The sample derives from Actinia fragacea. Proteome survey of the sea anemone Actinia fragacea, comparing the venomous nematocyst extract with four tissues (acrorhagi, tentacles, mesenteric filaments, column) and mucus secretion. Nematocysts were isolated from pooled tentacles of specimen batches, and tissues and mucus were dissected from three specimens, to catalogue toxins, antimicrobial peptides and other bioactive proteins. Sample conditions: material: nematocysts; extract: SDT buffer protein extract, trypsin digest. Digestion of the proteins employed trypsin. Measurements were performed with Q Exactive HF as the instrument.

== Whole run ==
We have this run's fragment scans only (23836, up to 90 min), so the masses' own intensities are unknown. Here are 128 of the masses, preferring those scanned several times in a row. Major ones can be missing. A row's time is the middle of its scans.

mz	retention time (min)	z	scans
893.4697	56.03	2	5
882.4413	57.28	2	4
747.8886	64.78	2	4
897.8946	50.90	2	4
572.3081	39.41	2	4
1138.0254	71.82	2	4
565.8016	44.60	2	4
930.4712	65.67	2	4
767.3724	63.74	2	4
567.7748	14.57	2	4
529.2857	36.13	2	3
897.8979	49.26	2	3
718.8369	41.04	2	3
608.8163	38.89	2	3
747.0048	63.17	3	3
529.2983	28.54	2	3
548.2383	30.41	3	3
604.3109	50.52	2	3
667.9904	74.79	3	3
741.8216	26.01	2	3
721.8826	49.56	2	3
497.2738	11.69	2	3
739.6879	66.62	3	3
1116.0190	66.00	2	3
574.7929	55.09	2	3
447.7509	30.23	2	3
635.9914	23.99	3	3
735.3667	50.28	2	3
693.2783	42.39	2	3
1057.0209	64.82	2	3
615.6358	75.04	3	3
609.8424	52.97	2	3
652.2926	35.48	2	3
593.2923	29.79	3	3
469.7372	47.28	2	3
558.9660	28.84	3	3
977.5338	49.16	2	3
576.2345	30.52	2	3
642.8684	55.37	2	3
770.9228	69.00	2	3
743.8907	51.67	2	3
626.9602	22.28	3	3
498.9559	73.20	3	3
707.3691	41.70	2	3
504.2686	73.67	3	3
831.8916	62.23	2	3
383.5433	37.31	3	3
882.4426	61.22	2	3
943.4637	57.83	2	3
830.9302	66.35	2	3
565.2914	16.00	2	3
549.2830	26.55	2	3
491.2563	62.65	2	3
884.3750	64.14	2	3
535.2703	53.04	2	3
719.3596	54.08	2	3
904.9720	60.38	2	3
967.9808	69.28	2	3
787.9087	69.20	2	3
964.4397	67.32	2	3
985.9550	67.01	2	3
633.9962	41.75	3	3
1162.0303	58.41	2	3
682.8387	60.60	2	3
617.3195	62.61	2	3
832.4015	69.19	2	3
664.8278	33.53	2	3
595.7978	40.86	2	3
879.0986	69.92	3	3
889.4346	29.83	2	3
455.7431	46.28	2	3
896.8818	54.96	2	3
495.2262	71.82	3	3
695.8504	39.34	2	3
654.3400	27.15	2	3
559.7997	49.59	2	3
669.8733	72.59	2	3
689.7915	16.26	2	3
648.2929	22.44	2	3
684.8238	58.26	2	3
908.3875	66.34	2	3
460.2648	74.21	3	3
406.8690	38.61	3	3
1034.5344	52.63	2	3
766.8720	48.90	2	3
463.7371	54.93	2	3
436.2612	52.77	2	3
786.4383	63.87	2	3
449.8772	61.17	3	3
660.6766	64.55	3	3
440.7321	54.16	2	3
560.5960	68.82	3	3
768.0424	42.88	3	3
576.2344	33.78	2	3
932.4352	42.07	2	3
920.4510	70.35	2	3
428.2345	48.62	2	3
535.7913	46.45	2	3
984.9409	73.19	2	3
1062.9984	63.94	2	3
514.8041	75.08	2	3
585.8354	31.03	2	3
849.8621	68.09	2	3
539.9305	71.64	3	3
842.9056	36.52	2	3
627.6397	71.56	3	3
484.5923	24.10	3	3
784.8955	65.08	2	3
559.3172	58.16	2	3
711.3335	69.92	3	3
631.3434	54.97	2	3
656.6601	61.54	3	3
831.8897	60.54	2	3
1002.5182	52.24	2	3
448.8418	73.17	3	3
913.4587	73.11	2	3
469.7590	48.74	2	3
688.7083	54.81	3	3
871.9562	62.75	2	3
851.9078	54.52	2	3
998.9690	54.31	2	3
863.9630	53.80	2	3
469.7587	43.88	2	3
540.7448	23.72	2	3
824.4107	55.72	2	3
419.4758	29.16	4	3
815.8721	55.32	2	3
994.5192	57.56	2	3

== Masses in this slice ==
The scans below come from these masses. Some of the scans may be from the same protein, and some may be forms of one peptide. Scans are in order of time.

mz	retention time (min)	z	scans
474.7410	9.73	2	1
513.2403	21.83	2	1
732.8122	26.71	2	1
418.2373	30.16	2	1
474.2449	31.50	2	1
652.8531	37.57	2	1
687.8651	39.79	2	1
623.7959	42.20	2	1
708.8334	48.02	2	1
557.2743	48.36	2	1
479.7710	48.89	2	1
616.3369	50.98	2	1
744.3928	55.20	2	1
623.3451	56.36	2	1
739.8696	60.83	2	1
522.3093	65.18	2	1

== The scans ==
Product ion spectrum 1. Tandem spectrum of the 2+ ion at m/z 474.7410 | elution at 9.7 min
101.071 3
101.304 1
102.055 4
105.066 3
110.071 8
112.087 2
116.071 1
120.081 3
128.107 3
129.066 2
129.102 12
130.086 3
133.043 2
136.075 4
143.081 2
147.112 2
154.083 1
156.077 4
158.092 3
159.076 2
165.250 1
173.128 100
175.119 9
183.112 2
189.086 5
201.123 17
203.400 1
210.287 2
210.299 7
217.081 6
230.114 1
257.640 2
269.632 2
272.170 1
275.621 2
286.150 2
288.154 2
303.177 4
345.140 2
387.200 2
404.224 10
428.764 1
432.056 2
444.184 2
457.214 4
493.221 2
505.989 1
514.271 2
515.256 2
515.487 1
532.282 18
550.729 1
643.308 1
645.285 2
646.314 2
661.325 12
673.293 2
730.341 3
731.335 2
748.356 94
First choice: SISEQTGAR - 99%
Protein: RNA-binding protein Nova-1-like isoform X1 (LOC116301726, A0A6P8IIV0, Actinia tenebrosa)
Fragment annotation: 175.12 [y1 +R], 303.18 [y3 +GA], 404.22 [y4 +T], 532.28 [y5 +Q], 661.33 [y6 +E], 748.36 [y7 +S], 201.12 [b2 +SI], 288.15 [b3 +S], 158.09 [y1-NH3], 286.15 [y3-NH3], 387.20 [y4-NH3], 514.27 [y5-H2O], 515.26 [y5-NH3], 257.64 [y5-H2O²⁺], 643.31 [y6-H2O], 730.34 [y7-H2O], 731.34 [y7-NH3], 183.11 [b2-H2O], 173.13 [a2], 129.07 [internal GA], 159.08 [internal TG], 189.09 [internal SE-CO], 217.08 [internal SE], 230.11 [internal QT], 345.14 [internal SEQ], 101.07 [imm Q], 102.06 [imm E], 112.09 [imm R-NH3]

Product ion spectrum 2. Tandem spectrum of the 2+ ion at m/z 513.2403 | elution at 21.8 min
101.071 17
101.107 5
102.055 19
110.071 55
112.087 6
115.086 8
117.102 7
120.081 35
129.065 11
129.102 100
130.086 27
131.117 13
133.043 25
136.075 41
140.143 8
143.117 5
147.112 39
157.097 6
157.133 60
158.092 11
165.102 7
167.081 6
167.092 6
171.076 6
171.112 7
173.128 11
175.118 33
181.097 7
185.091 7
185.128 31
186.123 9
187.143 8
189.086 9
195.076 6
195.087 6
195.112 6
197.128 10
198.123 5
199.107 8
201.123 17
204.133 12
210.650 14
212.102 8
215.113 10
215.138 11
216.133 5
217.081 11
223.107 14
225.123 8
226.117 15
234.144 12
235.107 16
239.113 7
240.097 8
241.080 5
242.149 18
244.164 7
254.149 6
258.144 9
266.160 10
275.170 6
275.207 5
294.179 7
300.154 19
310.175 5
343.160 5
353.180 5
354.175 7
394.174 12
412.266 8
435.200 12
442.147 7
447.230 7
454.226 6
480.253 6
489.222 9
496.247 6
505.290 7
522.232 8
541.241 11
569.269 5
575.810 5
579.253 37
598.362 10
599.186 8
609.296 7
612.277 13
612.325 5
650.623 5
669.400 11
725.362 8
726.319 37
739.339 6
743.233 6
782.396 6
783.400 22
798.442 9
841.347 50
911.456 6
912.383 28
First choice: LADFGSC[Carbamidomethyl]QK - 99%
Protein: non-specific serine/threonine protein kinase (LOC116295783, A0A6P8I447, Actinia tenebrosa)
Fragment annotation: 147.11 [y1 +K], 275.17 [y2 +Q], 435.20 [y3 +C[Carbamidomethyl]], 522.23 [y4 +S], 579.25 [y5 +G], 726.32 [y6 +F], 841.35 [y7 +D], 912.38 [y8 +A], 185.13 [b2 +LA], 300.15 [b3 +D], 129.10 [y1-H2O], 130.09 [y1-NH3], 258.14 [y2-NH3], 157.13 [a2], 101.07 [imm Q], 101.11 [imm K], 120.08 [imm F], 133.04 [imm C(cam)]

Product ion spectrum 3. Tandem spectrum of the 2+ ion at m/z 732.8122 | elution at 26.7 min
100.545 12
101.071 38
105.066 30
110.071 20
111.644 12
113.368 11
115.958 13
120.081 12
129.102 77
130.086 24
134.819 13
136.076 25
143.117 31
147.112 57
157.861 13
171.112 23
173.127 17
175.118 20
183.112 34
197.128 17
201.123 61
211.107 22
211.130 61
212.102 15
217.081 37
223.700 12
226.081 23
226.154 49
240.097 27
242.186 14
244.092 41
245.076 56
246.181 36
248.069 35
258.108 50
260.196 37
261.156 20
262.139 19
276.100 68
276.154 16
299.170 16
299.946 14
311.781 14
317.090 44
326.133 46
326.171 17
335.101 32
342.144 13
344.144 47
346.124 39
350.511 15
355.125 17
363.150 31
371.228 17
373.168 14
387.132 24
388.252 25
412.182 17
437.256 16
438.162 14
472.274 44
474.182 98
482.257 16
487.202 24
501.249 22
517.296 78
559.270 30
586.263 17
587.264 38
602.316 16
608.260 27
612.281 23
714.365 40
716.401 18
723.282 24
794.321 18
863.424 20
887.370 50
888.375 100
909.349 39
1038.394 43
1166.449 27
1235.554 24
First choice: AVQQEDADSWC[Carbamidomethyl]R - 90%
Protein: small monomeric GTPase (LOC116307423, A0A6P8J1Y1, Actinia tenebrosa)
Fragment annotation: 175.12 [y1 +R], 608.26 [y4 +SWC[Carbamidomethyl]], 723.28 [y5 +D], 794.32 [y6 +A], 909.35 [y7 +D], 1038.39 [y8 +E], 1166.45 [y9 +Q], 171.11 [b2 +AV], 299.17 [b3 +Q], 143.12 [a2], 101.07 [imm Q]

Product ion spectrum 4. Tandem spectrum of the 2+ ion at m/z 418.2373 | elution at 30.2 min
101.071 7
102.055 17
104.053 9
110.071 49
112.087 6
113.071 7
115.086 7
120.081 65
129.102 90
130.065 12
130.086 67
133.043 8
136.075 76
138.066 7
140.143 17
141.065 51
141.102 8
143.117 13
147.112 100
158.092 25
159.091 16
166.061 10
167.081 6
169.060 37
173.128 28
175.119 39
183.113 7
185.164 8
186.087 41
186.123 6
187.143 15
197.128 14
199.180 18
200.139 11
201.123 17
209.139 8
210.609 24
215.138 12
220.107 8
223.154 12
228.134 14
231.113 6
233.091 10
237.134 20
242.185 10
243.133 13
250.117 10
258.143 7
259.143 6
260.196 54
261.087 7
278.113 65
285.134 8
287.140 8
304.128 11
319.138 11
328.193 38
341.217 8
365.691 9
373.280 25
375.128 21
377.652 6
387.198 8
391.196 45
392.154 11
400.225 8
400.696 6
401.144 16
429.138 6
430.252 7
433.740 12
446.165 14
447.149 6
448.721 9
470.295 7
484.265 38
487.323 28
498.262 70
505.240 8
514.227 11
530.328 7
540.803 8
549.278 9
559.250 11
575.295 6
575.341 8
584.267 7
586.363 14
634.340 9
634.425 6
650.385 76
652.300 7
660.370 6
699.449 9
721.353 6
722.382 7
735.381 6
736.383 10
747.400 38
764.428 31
First choice: ANYNLLK - 99%
Protein: non-specific serine/threonine protein kinase (LOC116295783, A0A6P8I447, Actinia tenebrosa)
Fragment annotation: 147.11 [y1 +K], 260.20 [y2 +L], 373.28 [y3 +L], 487.32 [y4 +N], 650.39 [y5 +Y], 764.43 [y6 +N], 186.09 [b2 +AN], 129.10 [y1-H2O], 130.09 [y1-NH3], 242.19 [y2-H2O], 470.30 [y4-NH3], 747.40 [y6-NH3], 169.06 [b2-NH3], 446.17 [b4-NH3], 559.25 [b5-NH3], 158.09 [a2], 341.22 [internal NLL], 391.20 [internal YNL], 392.15 [internal NYN], 505.24 [internal NYNL], 136.08 [imm Y]

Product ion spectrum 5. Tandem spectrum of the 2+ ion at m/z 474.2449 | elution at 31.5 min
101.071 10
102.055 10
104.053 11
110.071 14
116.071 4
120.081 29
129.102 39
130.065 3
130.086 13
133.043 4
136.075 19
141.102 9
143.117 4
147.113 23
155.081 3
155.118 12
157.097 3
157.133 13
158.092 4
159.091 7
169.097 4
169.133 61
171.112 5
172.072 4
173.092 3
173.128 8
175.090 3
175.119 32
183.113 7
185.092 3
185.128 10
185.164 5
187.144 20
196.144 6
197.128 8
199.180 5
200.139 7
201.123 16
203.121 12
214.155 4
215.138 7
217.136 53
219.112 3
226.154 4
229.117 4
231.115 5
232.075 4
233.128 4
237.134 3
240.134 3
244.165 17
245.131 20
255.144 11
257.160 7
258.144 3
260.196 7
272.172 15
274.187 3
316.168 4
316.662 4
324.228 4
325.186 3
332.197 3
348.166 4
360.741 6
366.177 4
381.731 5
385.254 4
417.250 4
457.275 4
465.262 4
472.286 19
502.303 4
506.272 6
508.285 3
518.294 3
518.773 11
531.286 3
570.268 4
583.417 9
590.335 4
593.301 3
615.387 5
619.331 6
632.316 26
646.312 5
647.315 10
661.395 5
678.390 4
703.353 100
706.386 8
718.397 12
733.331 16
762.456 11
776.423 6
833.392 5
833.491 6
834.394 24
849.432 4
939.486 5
First choice: LMAC[Carbamidomethyl]SLPR - 99%
Protein: Toll-interacting protein-like (LOC116294132, A0A6P8HR13, Actinia tenebrosa)
Fragment annotation: 175.12 [y1 +R], 272.17 [y2 +P], 385.25 [y3 +L], 472.29 [y4 +S], 632.32 [y5 +C[Carbamidomethyl]], 316.66 [y5²⁺], 703.35 [y6 +A], 834.39 [y7 +M], 245.13 [b2 +LM], 316.17 [b3 +A], 158.09 [y1-NH3], 255.14 [y2-NH3], 217.14 [a2], 104.05 [imm M], 133.04 [imm C(cam)]

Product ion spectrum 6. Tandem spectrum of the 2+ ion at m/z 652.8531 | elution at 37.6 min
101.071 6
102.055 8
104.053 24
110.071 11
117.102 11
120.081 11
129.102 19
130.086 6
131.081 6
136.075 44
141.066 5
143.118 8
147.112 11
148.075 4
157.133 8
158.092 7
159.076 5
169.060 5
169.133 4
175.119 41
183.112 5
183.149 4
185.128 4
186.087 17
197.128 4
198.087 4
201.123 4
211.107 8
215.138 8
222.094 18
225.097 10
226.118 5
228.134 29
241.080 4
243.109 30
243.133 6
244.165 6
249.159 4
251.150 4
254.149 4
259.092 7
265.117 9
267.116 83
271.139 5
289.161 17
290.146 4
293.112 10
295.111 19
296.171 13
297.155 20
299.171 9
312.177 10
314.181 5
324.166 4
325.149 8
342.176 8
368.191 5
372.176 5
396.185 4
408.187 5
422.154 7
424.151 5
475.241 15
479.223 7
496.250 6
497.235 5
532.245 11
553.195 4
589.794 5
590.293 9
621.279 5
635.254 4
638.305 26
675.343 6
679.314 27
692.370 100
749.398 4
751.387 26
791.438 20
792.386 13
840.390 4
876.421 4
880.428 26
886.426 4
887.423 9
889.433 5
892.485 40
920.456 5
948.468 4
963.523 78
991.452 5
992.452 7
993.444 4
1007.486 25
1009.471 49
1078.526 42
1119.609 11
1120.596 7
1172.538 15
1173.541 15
First choice: ANGVATVPYTVGR - 98%
Protein: Metalloendopeptidase (LOC116298854, A0A6P8ID79, Actinia tenebrosa)
Fragment annotation: 175.12 [y1 +R], 692.37 [y6], 791.44 [y7 +V], 892.49 [y8 +T], 963.52 [y9 +A], 1119.61 [y11 +GV], 186.09 [b2 +AN], 243.11 [b3 +G], 342.18 [b4 +V], 314.18 [y3-NH3], 675.34 [y6-NH3], 169.06 [b2-NH3], 225.10 [b3-H2O], 324.17 [b4-H2O], 325.15 [b4-NH3], 396.19 [b5-NH3], 496.25 [b6-H2O], 497.24 [b6-NH3], 158.09 [a2], 228.13 [internal GVA], 271.14 [internal NGV], 136.08 [imm Y]
Further peaks fit a co-eluting peptide: MYEELYYHR, charge 2, m/z 652.29; its peaks: 295.11 [b2], 312.18 [y2], 424.15 [b3], 475.24 [y3], 553.20 [b4], 638.31 [y4], 751.39 [y5], 880.43 [y6], 1009.47 [y7], 1172.54 [y8]

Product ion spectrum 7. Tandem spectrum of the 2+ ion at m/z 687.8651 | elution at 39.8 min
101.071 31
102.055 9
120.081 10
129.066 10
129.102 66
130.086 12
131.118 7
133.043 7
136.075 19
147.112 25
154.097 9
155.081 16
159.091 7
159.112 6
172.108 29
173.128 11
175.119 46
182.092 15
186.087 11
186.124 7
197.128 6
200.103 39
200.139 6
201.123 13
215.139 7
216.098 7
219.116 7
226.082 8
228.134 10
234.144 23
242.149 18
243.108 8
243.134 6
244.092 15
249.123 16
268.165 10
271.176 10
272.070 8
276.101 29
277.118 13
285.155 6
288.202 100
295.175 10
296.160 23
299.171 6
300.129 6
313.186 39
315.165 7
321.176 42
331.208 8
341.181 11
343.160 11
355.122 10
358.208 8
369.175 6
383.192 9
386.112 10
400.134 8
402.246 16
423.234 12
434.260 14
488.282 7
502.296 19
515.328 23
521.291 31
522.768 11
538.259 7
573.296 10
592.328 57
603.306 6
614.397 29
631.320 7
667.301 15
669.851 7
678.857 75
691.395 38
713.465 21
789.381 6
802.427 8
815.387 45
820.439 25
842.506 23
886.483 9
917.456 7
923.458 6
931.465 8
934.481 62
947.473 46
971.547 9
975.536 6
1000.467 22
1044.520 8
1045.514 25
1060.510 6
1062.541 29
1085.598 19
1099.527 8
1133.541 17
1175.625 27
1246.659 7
First choice: QALQNEVASLSSK - 99%
Protein: non-specific serine/threonine protein kinase (LOC116295783, A0A6P8I447, Actinia tenebrosa)
Fragment annotation: 147.11 [y1 +K], 234.14 [y2 +S], 321.18 [y3 +S], 434.26 [y4 +L], 521.29 [y5 +S], 592.33 [y6 +A], 691.40 [y7 +V], 820.44 [y8 +E], 934.48 [y9 +N], 1062.54 [y10 +Q], 1175.63 [y11 +L], 1246.66 [y12 +A], 200.10 [b2 +QA], 313.19 [b3 +L], 129.10 [y1-H2O], 130.09 [y1-NH3], 802.43 [y8-H2O], 917.46 [y9-NH3], 1044.52 [y10-H2O], 1045.51 [y10-NH3], 522.77 [y10-H2O²⁺], 182.09 [b2-H2O], 295.18 [b3-H2O], 296.16 [b3-NH3], 423.23 [b4-H2O], 538.26 [b5-NH3], 667.30 [b6-NH3], 923.46 [b9-H2O], 101.07 [a1], 172.11 [a2], 678.86 [precursor-H2O²⁺], 173.13 [internal SL-CO], 201.12 [internal SL], 216.10 [internal NE-CO], 226.08 [internal NE-H2O], 242.15 [internal LQ], 243.11 [internal QN], 244.09 [internal NE], 343.16 [internal NEV], 102.06 [imm E]

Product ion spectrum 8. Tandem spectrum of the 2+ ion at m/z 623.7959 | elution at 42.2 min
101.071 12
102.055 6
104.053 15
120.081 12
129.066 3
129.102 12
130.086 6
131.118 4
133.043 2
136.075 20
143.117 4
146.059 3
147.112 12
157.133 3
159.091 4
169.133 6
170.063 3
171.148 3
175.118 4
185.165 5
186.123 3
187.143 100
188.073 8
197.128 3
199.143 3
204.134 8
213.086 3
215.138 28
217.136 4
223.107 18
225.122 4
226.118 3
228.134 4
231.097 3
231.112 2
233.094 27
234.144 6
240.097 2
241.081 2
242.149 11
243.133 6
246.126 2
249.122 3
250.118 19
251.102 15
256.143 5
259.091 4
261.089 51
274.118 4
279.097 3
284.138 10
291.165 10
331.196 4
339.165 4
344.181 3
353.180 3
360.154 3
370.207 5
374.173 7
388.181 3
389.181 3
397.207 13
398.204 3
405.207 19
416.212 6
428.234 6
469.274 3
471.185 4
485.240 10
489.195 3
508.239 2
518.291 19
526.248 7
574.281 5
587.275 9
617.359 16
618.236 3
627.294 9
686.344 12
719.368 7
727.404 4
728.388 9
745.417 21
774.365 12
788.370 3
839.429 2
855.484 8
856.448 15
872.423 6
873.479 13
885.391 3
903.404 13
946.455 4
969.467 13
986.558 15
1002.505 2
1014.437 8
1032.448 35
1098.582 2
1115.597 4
First choice: TLEEFTEYSK - 99%
Protein: Eukaryotic translation initiation factor 3 subunit J (LOC116301515, A0A6P8IIF1, Actinia tenebrosa)
Fragment annotation: 147.11 [y1 +K], 234.14 [y2 +S], 397.21 [y3 +Y], 526.25 [y4 +E], 627.29 [y5 +T], 774.37 [y6 +F], 903.40 [y7 +E], 1032.45 [y8 +E], 215.14 [b2 +TL], 344.18 [b3 +E], 129.10 [y1-H2O], 130.09 [y1-NH3], 508.24 [y4-H2O], 885.39 [y7-H2O], 1014.44 [y8-H2O], 197.13 [b2-H2O], 187.14 [a2], 102.06 [imm E], 120.08 [imm F], 136.08 [imm Y]

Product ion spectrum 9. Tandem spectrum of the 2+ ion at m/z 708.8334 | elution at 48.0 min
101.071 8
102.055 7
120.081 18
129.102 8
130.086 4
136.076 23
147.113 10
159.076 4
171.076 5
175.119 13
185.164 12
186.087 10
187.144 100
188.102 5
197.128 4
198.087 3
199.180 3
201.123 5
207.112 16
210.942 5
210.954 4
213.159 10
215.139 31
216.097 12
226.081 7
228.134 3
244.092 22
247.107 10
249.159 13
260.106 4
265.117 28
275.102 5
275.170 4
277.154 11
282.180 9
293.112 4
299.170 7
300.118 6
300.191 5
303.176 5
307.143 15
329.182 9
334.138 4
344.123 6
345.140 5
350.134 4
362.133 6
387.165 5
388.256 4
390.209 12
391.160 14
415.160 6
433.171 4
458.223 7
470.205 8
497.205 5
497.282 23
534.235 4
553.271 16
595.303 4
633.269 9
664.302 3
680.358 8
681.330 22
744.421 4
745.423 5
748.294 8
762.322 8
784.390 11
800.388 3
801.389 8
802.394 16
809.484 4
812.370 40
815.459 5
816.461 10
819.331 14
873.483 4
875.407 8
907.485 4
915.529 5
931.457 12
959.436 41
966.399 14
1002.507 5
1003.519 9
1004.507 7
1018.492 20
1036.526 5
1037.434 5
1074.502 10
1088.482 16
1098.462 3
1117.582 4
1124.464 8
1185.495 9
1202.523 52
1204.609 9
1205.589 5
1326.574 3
First choice: TINEFMQYSGAR - 99%
Protein: RNA-binding protein Nova-1-like isoform X1 (LOC116301726, A0A6P8IIV0, Actinia tenebrosa)
Fragment annotation: 175.12 [y1 +R], 303.18 [y3 +GA], 390.21 [y4 +S], 553.27 [y5 +Y], 681.33 [y6 +Q], 812.37 [y7 +M], 959.44 [y8 +F], 1088.48 [y9 +E], 1202.52 [y10 +N], 215.14 [b2 +TI], 329.18 [b3 +N], 458.22 [b4 +E], 664.30 [y6-NH3], 1185.50 [y10-NH3], 197.13 [b2-H2O], 187.14 [a2], 198.09 [internal SGA-H2O], 216.10 [internal SGA], 391.16 [internal NEF], 101.07 [imm Q], 102.06 [imm E], 120.08 [imm F], 136.08 [imm Y]
Further peaks fit a co-eluting peptide: SFM[Oxidation]ENIYELQK, charge 2, m/z 709.34; its peaks: 147.11 [y1], 275.17 [y2], 388.26 [y3], 680.36 [y5], 907.49 [y7], 1036.53 [y8]

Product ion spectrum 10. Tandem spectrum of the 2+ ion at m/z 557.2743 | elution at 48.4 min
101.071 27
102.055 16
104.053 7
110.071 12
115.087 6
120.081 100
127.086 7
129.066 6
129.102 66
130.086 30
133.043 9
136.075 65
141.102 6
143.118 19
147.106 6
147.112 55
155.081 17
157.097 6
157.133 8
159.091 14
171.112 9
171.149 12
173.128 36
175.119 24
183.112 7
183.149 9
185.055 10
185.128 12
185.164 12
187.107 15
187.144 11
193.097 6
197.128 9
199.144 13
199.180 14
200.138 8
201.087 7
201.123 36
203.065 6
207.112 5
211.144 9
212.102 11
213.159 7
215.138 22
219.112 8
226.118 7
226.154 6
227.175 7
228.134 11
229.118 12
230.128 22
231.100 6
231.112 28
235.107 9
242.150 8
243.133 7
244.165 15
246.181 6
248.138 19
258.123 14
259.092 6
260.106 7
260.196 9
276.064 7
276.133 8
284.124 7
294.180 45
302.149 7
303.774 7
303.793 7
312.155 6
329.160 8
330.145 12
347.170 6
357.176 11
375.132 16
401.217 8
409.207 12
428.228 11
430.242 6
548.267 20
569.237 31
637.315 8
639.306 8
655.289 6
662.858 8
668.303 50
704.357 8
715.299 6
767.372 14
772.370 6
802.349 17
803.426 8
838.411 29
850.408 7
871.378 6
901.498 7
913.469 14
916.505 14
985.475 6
First choice: QFAVVC[Carbamidomethyl]DFK - 99%
Protein: non-specific serine/threonine protein kinase (LOC116295783, A0A6P8I447, Actinia tenebrosa)
Fragment annotation: 147.11 [y1 +K], 294.18 [y2 +F], 409.21 [y3 +D], 569.24 [y4 +C[Carbamidomethyl]], 668.30 [y5 +V], 767.37 [y6 +V], 838.41 [y7 +A], 985.48 [y8 +F], 276.13 [b2 +QF], 347.17 [b3 +A], 129.10 [y1-H2O], 130.09 [y1-NH3], 258.12 [b2-H2O], 329.16 [b3-H2O], 330.15 [b3-NH3], 428.23 [b4-H2O], 802.35 [b7-H2O], 101.07 [a1], 248.14 [a2], 548.27 [precursor-H2O²⁺], 375.13 [internal VC[Carbamidomethyl]D], 120.08 [imm F], 133.04 [imm C(cam)]

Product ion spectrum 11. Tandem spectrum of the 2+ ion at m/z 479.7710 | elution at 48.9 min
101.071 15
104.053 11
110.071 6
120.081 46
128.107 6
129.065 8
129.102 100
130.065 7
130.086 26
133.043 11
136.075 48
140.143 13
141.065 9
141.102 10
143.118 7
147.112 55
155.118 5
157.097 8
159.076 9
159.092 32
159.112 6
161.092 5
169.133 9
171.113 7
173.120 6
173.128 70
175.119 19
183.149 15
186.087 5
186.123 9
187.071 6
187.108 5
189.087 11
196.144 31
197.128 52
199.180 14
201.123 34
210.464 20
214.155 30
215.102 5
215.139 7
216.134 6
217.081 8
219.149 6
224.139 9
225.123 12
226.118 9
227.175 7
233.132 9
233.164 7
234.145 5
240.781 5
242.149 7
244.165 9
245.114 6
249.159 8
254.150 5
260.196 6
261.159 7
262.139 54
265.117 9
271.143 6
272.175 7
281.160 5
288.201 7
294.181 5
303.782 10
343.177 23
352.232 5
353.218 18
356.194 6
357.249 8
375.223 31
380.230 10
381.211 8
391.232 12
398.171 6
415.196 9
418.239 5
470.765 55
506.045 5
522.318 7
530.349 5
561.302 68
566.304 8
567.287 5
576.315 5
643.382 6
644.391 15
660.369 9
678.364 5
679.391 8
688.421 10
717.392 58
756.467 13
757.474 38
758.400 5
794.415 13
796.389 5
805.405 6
First choice: QLGVWLDK - 99%
Protein: Glycogen debranching enzyme (LOC116302781, A0A6P8INB7, Actinia tenebrosa)
Fragment annotation: 147.11 [y1 +K], 262.14 [y2 +D], 375.22 [y3 +L], 561.30 [y4 +W], 660.37 [y5 +V], 717.39 [y6 +G], 242.15 [b2 +QL], 129.10 [y1-H2O], 130.09 [y1-NH3], 245.11 [y2-NH3], 224.14 [b2-H2O], 225.12 [b2-NH3], 380.23 [b4-H2O], 381.21 [b4-NH3], 566.30 [b5-H2O], 567.29 [b5-NH3], 679.39 [b6-H2O], 794.42 [b7-H2O], 101.07 [a1], 214.16 [a2], 470.77 [precursor-H2O²⁺], 343.18 [internal GVW], 415.20 [internal WLD], 159.09 [imm W]

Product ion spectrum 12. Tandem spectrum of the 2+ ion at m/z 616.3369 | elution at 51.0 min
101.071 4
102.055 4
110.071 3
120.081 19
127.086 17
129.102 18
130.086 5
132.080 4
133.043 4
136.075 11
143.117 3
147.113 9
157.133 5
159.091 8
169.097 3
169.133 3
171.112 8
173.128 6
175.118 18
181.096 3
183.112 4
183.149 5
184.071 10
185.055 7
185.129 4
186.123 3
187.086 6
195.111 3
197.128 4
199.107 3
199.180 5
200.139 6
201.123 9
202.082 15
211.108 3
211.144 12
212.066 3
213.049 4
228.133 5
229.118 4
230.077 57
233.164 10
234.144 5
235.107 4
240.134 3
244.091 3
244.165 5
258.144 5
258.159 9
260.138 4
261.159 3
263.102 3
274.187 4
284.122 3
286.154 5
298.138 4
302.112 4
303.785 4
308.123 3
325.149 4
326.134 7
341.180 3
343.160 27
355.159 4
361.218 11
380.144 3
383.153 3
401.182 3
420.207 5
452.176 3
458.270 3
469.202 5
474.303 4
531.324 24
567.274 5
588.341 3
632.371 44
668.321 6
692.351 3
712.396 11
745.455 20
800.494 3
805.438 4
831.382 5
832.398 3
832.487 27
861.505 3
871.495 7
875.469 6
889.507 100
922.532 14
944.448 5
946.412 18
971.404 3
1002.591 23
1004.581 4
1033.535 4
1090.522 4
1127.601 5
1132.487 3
First choice: NDLGSITGISVR - 99%
Protein: Metalloendopeptidase (LOC116298854, A0A6P8ID79, Actinia tenebrosa)
Fragment annotation: 175.12 [y1 +R], 274.19 [y2 +V], 361.22 [y3 +S], 474.30 [y4 +I], 531.32 [y5 +G], 632.37 [y6 +T], 745.46 [y7 +I], 832.49 [y8 +S], 889.51 [y9 +G], 1002.59 [y10 +L], 230.08 [b2 +ND], 343.16 [b3 +L], 871.50 [y9-H2O], 212.07 [b2-H2O], 213.05 [b2-NH3], 325.15 [b3-H2O], 326.13 [b3-NH3], 383.15 [b4-NH3], 469.20 [b5-H2O], 202.08 [a2], 143.12 [internal LG-CO], 171.11 [internal LG], 173.13 [internal SI-CO], 183.11 [internal SI-H2O], 201.12 [internal SI], 229.12 [internal DL], 240.13 [internal LGS-H2O], 258.14 [internal LGS]

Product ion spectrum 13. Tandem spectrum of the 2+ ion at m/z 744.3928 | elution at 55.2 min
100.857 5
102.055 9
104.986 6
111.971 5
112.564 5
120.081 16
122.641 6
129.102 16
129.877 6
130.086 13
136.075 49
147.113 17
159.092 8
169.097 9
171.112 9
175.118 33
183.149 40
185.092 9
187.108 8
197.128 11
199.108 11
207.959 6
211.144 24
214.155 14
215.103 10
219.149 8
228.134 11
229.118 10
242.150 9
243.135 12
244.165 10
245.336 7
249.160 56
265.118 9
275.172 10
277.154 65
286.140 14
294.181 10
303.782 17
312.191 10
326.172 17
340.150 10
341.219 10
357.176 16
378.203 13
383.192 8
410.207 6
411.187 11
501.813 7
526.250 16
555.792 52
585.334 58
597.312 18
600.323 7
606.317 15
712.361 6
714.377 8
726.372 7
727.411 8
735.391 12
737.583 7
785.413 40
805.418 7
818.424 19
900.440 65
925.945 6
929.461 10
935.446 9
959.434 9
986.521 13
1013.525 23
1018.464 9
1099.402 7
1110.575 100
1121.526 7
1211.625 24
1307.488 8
First choice: LYTPLDAEPVVDR - 99%
Protein: Mannosyl-oligosaccharide glucosidase (LOC116301958, A0A6P8IJU3, Actinia tenebrosa)
Fragment annotation: 175.12 [y1 +R], 585.33 [y5], 714.38 [y6 +E], 785.41 [y7 +A], 900.44 [y8 +D], 1013.53 [y9 +L], 1110.58 [y10 +P], 555.79 [y10²⁺], 1211.63 [y11 +T], 606.32 [y11²⁺], 277.15 [b2 +LY], 378.20 [b3 +T], 597.31 [y11-H2O²⁺], 249.16 [a2], 171.11 [internal TP-CO], 183.15 [internal PL-CO], 187.11 [internal VD-CO], 197.13 [internal PV], 199.11 [internal TP], 211.14 [internal PL], 215.10 [internal VD], 229.12 [internal LD], 265.12 [internal YT], 294.18 [internal TPL-H2O], 312.19 [internal TPL], 326.17 [internal PLD], 526.25 [internal PLDAE], 102.06 [imm E], 136.08 [imm Y]

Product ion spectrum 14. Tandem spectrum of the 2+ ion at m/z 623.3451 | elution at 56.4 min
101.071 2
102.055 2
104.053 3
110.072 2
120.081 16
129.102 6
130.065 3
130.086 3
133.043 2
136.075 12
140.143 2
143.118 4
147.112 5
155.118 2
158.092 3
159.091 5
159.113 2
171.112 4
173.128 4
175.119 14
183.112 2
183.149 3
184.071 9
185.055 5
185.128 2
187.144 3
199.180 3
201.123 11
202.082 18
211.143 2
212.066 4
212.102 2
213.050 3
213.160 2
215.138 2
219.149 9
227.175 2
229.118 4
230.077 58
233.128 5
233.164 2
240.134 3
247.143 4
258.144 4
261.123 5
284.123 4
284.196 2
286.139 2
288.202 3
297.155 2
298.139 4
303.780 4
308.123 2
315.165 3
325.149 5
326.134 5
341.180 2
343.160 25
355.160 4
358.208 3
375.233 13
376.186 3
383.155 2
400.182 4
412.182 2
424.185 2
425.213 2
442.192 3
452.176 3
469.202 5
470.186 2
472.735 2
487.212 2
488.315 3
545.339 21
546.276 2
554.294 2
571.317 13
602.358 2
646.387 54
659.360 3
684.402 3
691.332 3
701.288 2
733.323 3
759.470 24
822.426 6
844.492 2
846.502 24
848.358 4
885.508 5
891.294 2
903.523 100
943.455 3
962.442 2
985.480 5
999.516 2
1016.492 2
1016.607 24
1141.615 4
First choice: unidentified

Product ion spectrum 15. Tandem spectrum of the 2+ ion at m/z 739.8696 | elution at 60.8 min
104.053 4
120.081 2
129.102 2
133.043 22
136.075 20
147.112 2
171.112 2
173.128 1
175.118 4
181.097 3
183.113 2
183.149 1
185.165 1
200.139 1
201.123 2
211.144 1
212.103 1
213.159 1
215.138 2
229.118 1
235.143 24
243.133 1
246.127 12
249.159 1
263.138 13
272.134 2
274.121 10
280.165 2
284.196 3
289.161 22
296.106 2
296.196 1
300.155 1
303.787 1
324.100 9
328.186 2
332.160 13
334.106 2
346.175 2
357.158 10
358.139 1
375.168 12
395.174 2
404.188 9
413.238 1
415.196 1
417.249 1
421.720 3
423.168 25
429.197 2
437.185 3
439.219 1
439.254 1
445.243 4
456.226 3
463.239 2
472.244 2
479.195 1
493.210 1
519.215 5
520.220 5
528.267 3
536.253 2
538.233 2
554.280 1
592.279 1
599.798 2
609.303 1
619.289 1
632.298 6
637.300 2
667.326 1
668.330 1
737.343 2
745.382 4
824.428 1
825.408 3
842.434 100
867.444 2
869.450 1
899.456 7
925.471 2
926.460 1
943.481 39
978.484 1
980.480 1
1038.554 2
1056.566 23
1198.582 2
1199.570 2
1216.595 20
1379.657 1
First choice: VYC[Carbamidomethyl]LTPLLDDNR - 99%
Protein: Beta-arrestin-1-like isoform X1 (LOC116300307, A0A6P8IEZ3, Actinia tenebrosa)
Fragment annotation: 175.12 [y1 +R], 289.16 [y2 +N], 404.19 [y3 +D], 519.22 [y4 +D], 632.30 [y5 +L], 745.38 [y6 +L], 842.43 [y7 +P], 421.72 [y7²⁺], 943.48 [y8 +T], 472.24 [y8²⁺], 1056.57 [y9 +L], 1216.60 [y10 +C[Carbamidomethyl]], 1379.66 [y11 +Y], 263.14 [b2 +VY], 423.17 [b3 +C[Carbamidomethyl]], 536.25 [b4 +L], 637.30 [b5 +T], 272.13 [y2-NH3], 824.43 [y7-H2O], 825.41 [y7-NH3], 925.47 [y8-H2O], 926.46 [y8-NH3], 463.24 [y8-H2O²⁺], 1038.55 [y9-H2O], 1198.58 [y10-H2O], 1199.57 [y10-NH3], 599.80 [y10-H2O²⁺], 619.29 [b5-H2O], 235.14 [a2], 395.17 [a3], 609.30 [a5], 183.15 [internal PL-CO], 201.12 [internal LD-CO], 211.14 [internal PL], 215.14 [internal LT], 229.12 [internal LD], 246.13 [internal C[Carbamidomethyl]L-CO], 274.12 [internal C[Carbamidomethyl]L], 296.11 [internal YC[Carbamidomethyl]-CO], 324.10 [internal YC[Carbamidomethyl]], 357.16 [internal C[Carbamidomethyl]LT-H2O], 375.17 [internal C[Carbamidomethyl]LT], 437.19 [internal YC[Carbamidomethyl]L], 439.25 [internal PLLD], 538.23 [internal YC[Carbamidomethyl]LT], 554.28 [internal PLLDD], 133.04 [imm C(cam)], 136.08 [imm Y]
Further peaks fit a co-eluting peptide: SDMFQTVDLYEK, charge 2, m/z 738.34; its peaks: 147.11 [y1], 334.11 [b3], 439.22 [y3], 667.33 [y5], 867.44 [y7]

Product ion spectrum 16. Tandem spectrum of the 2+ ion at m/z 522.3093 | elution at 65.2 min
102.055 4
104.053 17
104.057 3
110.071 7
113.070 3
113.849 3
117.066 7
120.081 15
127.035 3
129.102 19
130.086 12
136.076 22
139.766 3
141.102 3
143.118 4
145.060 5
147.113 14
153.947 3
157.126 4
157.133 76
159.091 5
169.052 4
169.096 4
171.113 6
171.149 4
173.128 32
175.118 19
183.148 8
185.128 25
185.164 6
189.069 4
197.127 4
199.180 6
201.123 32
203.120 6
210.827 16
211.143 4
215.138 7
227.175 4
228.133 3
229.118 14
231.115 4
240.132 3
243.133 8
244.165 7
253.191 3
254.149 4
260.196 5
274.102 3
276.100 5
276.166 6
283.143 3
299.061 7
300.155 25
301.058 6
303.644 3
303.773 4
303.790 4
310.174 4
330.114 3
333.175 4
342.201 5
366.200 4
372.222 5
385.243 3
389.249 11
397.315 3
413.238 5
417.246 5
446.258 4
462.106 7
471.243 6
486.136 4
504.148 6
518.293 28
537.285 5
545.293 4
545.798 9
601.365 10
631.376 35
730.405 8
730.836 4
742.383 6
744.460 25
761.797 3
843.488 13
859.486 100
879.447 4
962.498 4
First choice: LADIIIETR - 98%
Protein: Homeobox protein OTX-like (LOC116290663, A0A6P8HD73, Actinia tenebrosa)
Fragment annotation: 175.12 [y1 +R], 276.17 [y2 +T], 518.29 [y4 +IE], 631.38 [y5 +I], 744.46 [y6 +I], 859.49 [y7 +D], 185.13 [b2 +LA], 300.16 [b3 +D], 413.24 [b4 +I], 157.13 [a2], 385.24 [a4], 342.20 [internal DII], 102.06 [imm E]

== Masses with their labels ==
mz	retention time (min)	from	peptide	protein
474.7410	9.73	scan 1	SISEQTGAR	RNA-binding protein Nova-1-like isoform X1 (A0A6P8IIV0)
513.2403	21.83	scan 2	LADFGSC[Carbamidomethyl]QK	non-specific serine/threonine protein kinase (A0A6P8I447)
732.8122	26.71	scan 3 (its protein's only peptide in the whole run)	AVQQEDADSWC[Carbamidomethyl]R	small monomeric GTPase (A0A6P8J1Y1) (rests on one peptide)
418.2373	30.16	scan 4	ANYNLLK	non-specific serine/threonine protein kinase (A0A6P8I447)
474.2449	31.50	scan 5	LMAC[Carbamidomethyl]SLPR	Toll-interacting protein-like (A0A6P8HR13)
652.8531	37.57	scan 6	ANGVATVPYTVGR	Metalloendopeptidase (A0A6P8ID79)
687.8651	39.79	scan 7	QALQNEVASLSSK	non-specific serine/threonine protein kinase (A0A6P8I447)
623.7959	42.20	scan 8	TLEEFTEYSK	Eukaryotic translation initiation factor 3 subunit J (A0A6P8IIF1)
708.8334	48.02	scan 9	TINEFMQYSGAR	RNA-binding protein Nova-1-like isoform X1 (A0A6P8IIV0)
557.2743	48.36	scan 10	QFAVVC[Carbamidomethyl]DFK	non-specific serine/threonine protein kinase (A0A6P8I447)
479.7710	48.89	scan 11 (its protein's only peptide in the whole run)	QLGVWLDK	Glycogen debranching enzyme (A0A6P8INB7) (rests on one peptide)
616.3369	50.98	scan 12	NDLGSITGISVR	Metalloendopeptidase (A0A6P8ID79)
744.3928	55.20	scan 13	LYTPLDAEPVVDR	Mannosyl-oligosaccharide glucosidase (A0A6P8IJU3)
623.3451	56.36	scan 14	unlabelled	-
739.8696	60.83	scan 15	VYC[Carbamidomethyl]LTPLLDDNR	Beta-arrestin-1-like isoform X1 (A0A6P8IEZ3)
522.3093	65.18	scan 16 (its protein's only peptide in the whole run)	LADIIIETR	Homeobox protein OTX-like (A0A6P8HD73) (rests on one peptide)

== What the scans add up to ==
- Scans 1 and 9: 2 peptides of RNA-binding protein Nova-1-like isoform X1 (LOC116301726, A0A6P8IIV0, Actinia tenebrosa). These scans cover residues 166-174 and 330-341 of its 394 residues.
- Scans 2, 4, 7 and 10: 4 peptides of non-specific serine/threonine protein kinase (LOC116295783, A0A6P8I447, Actinia tenebrosa). These scans cover residues 218-226, 747-759, 938-944 and 1126-1134 of its 1818 residues.
- Scans 6 and 12: 2 peptides of Metalloendopeptidase (LOC116298854, A0A6P8ID79, Actinia tenebrosa). These scans cover residues 138-150 and 389-400 of its 450 residues.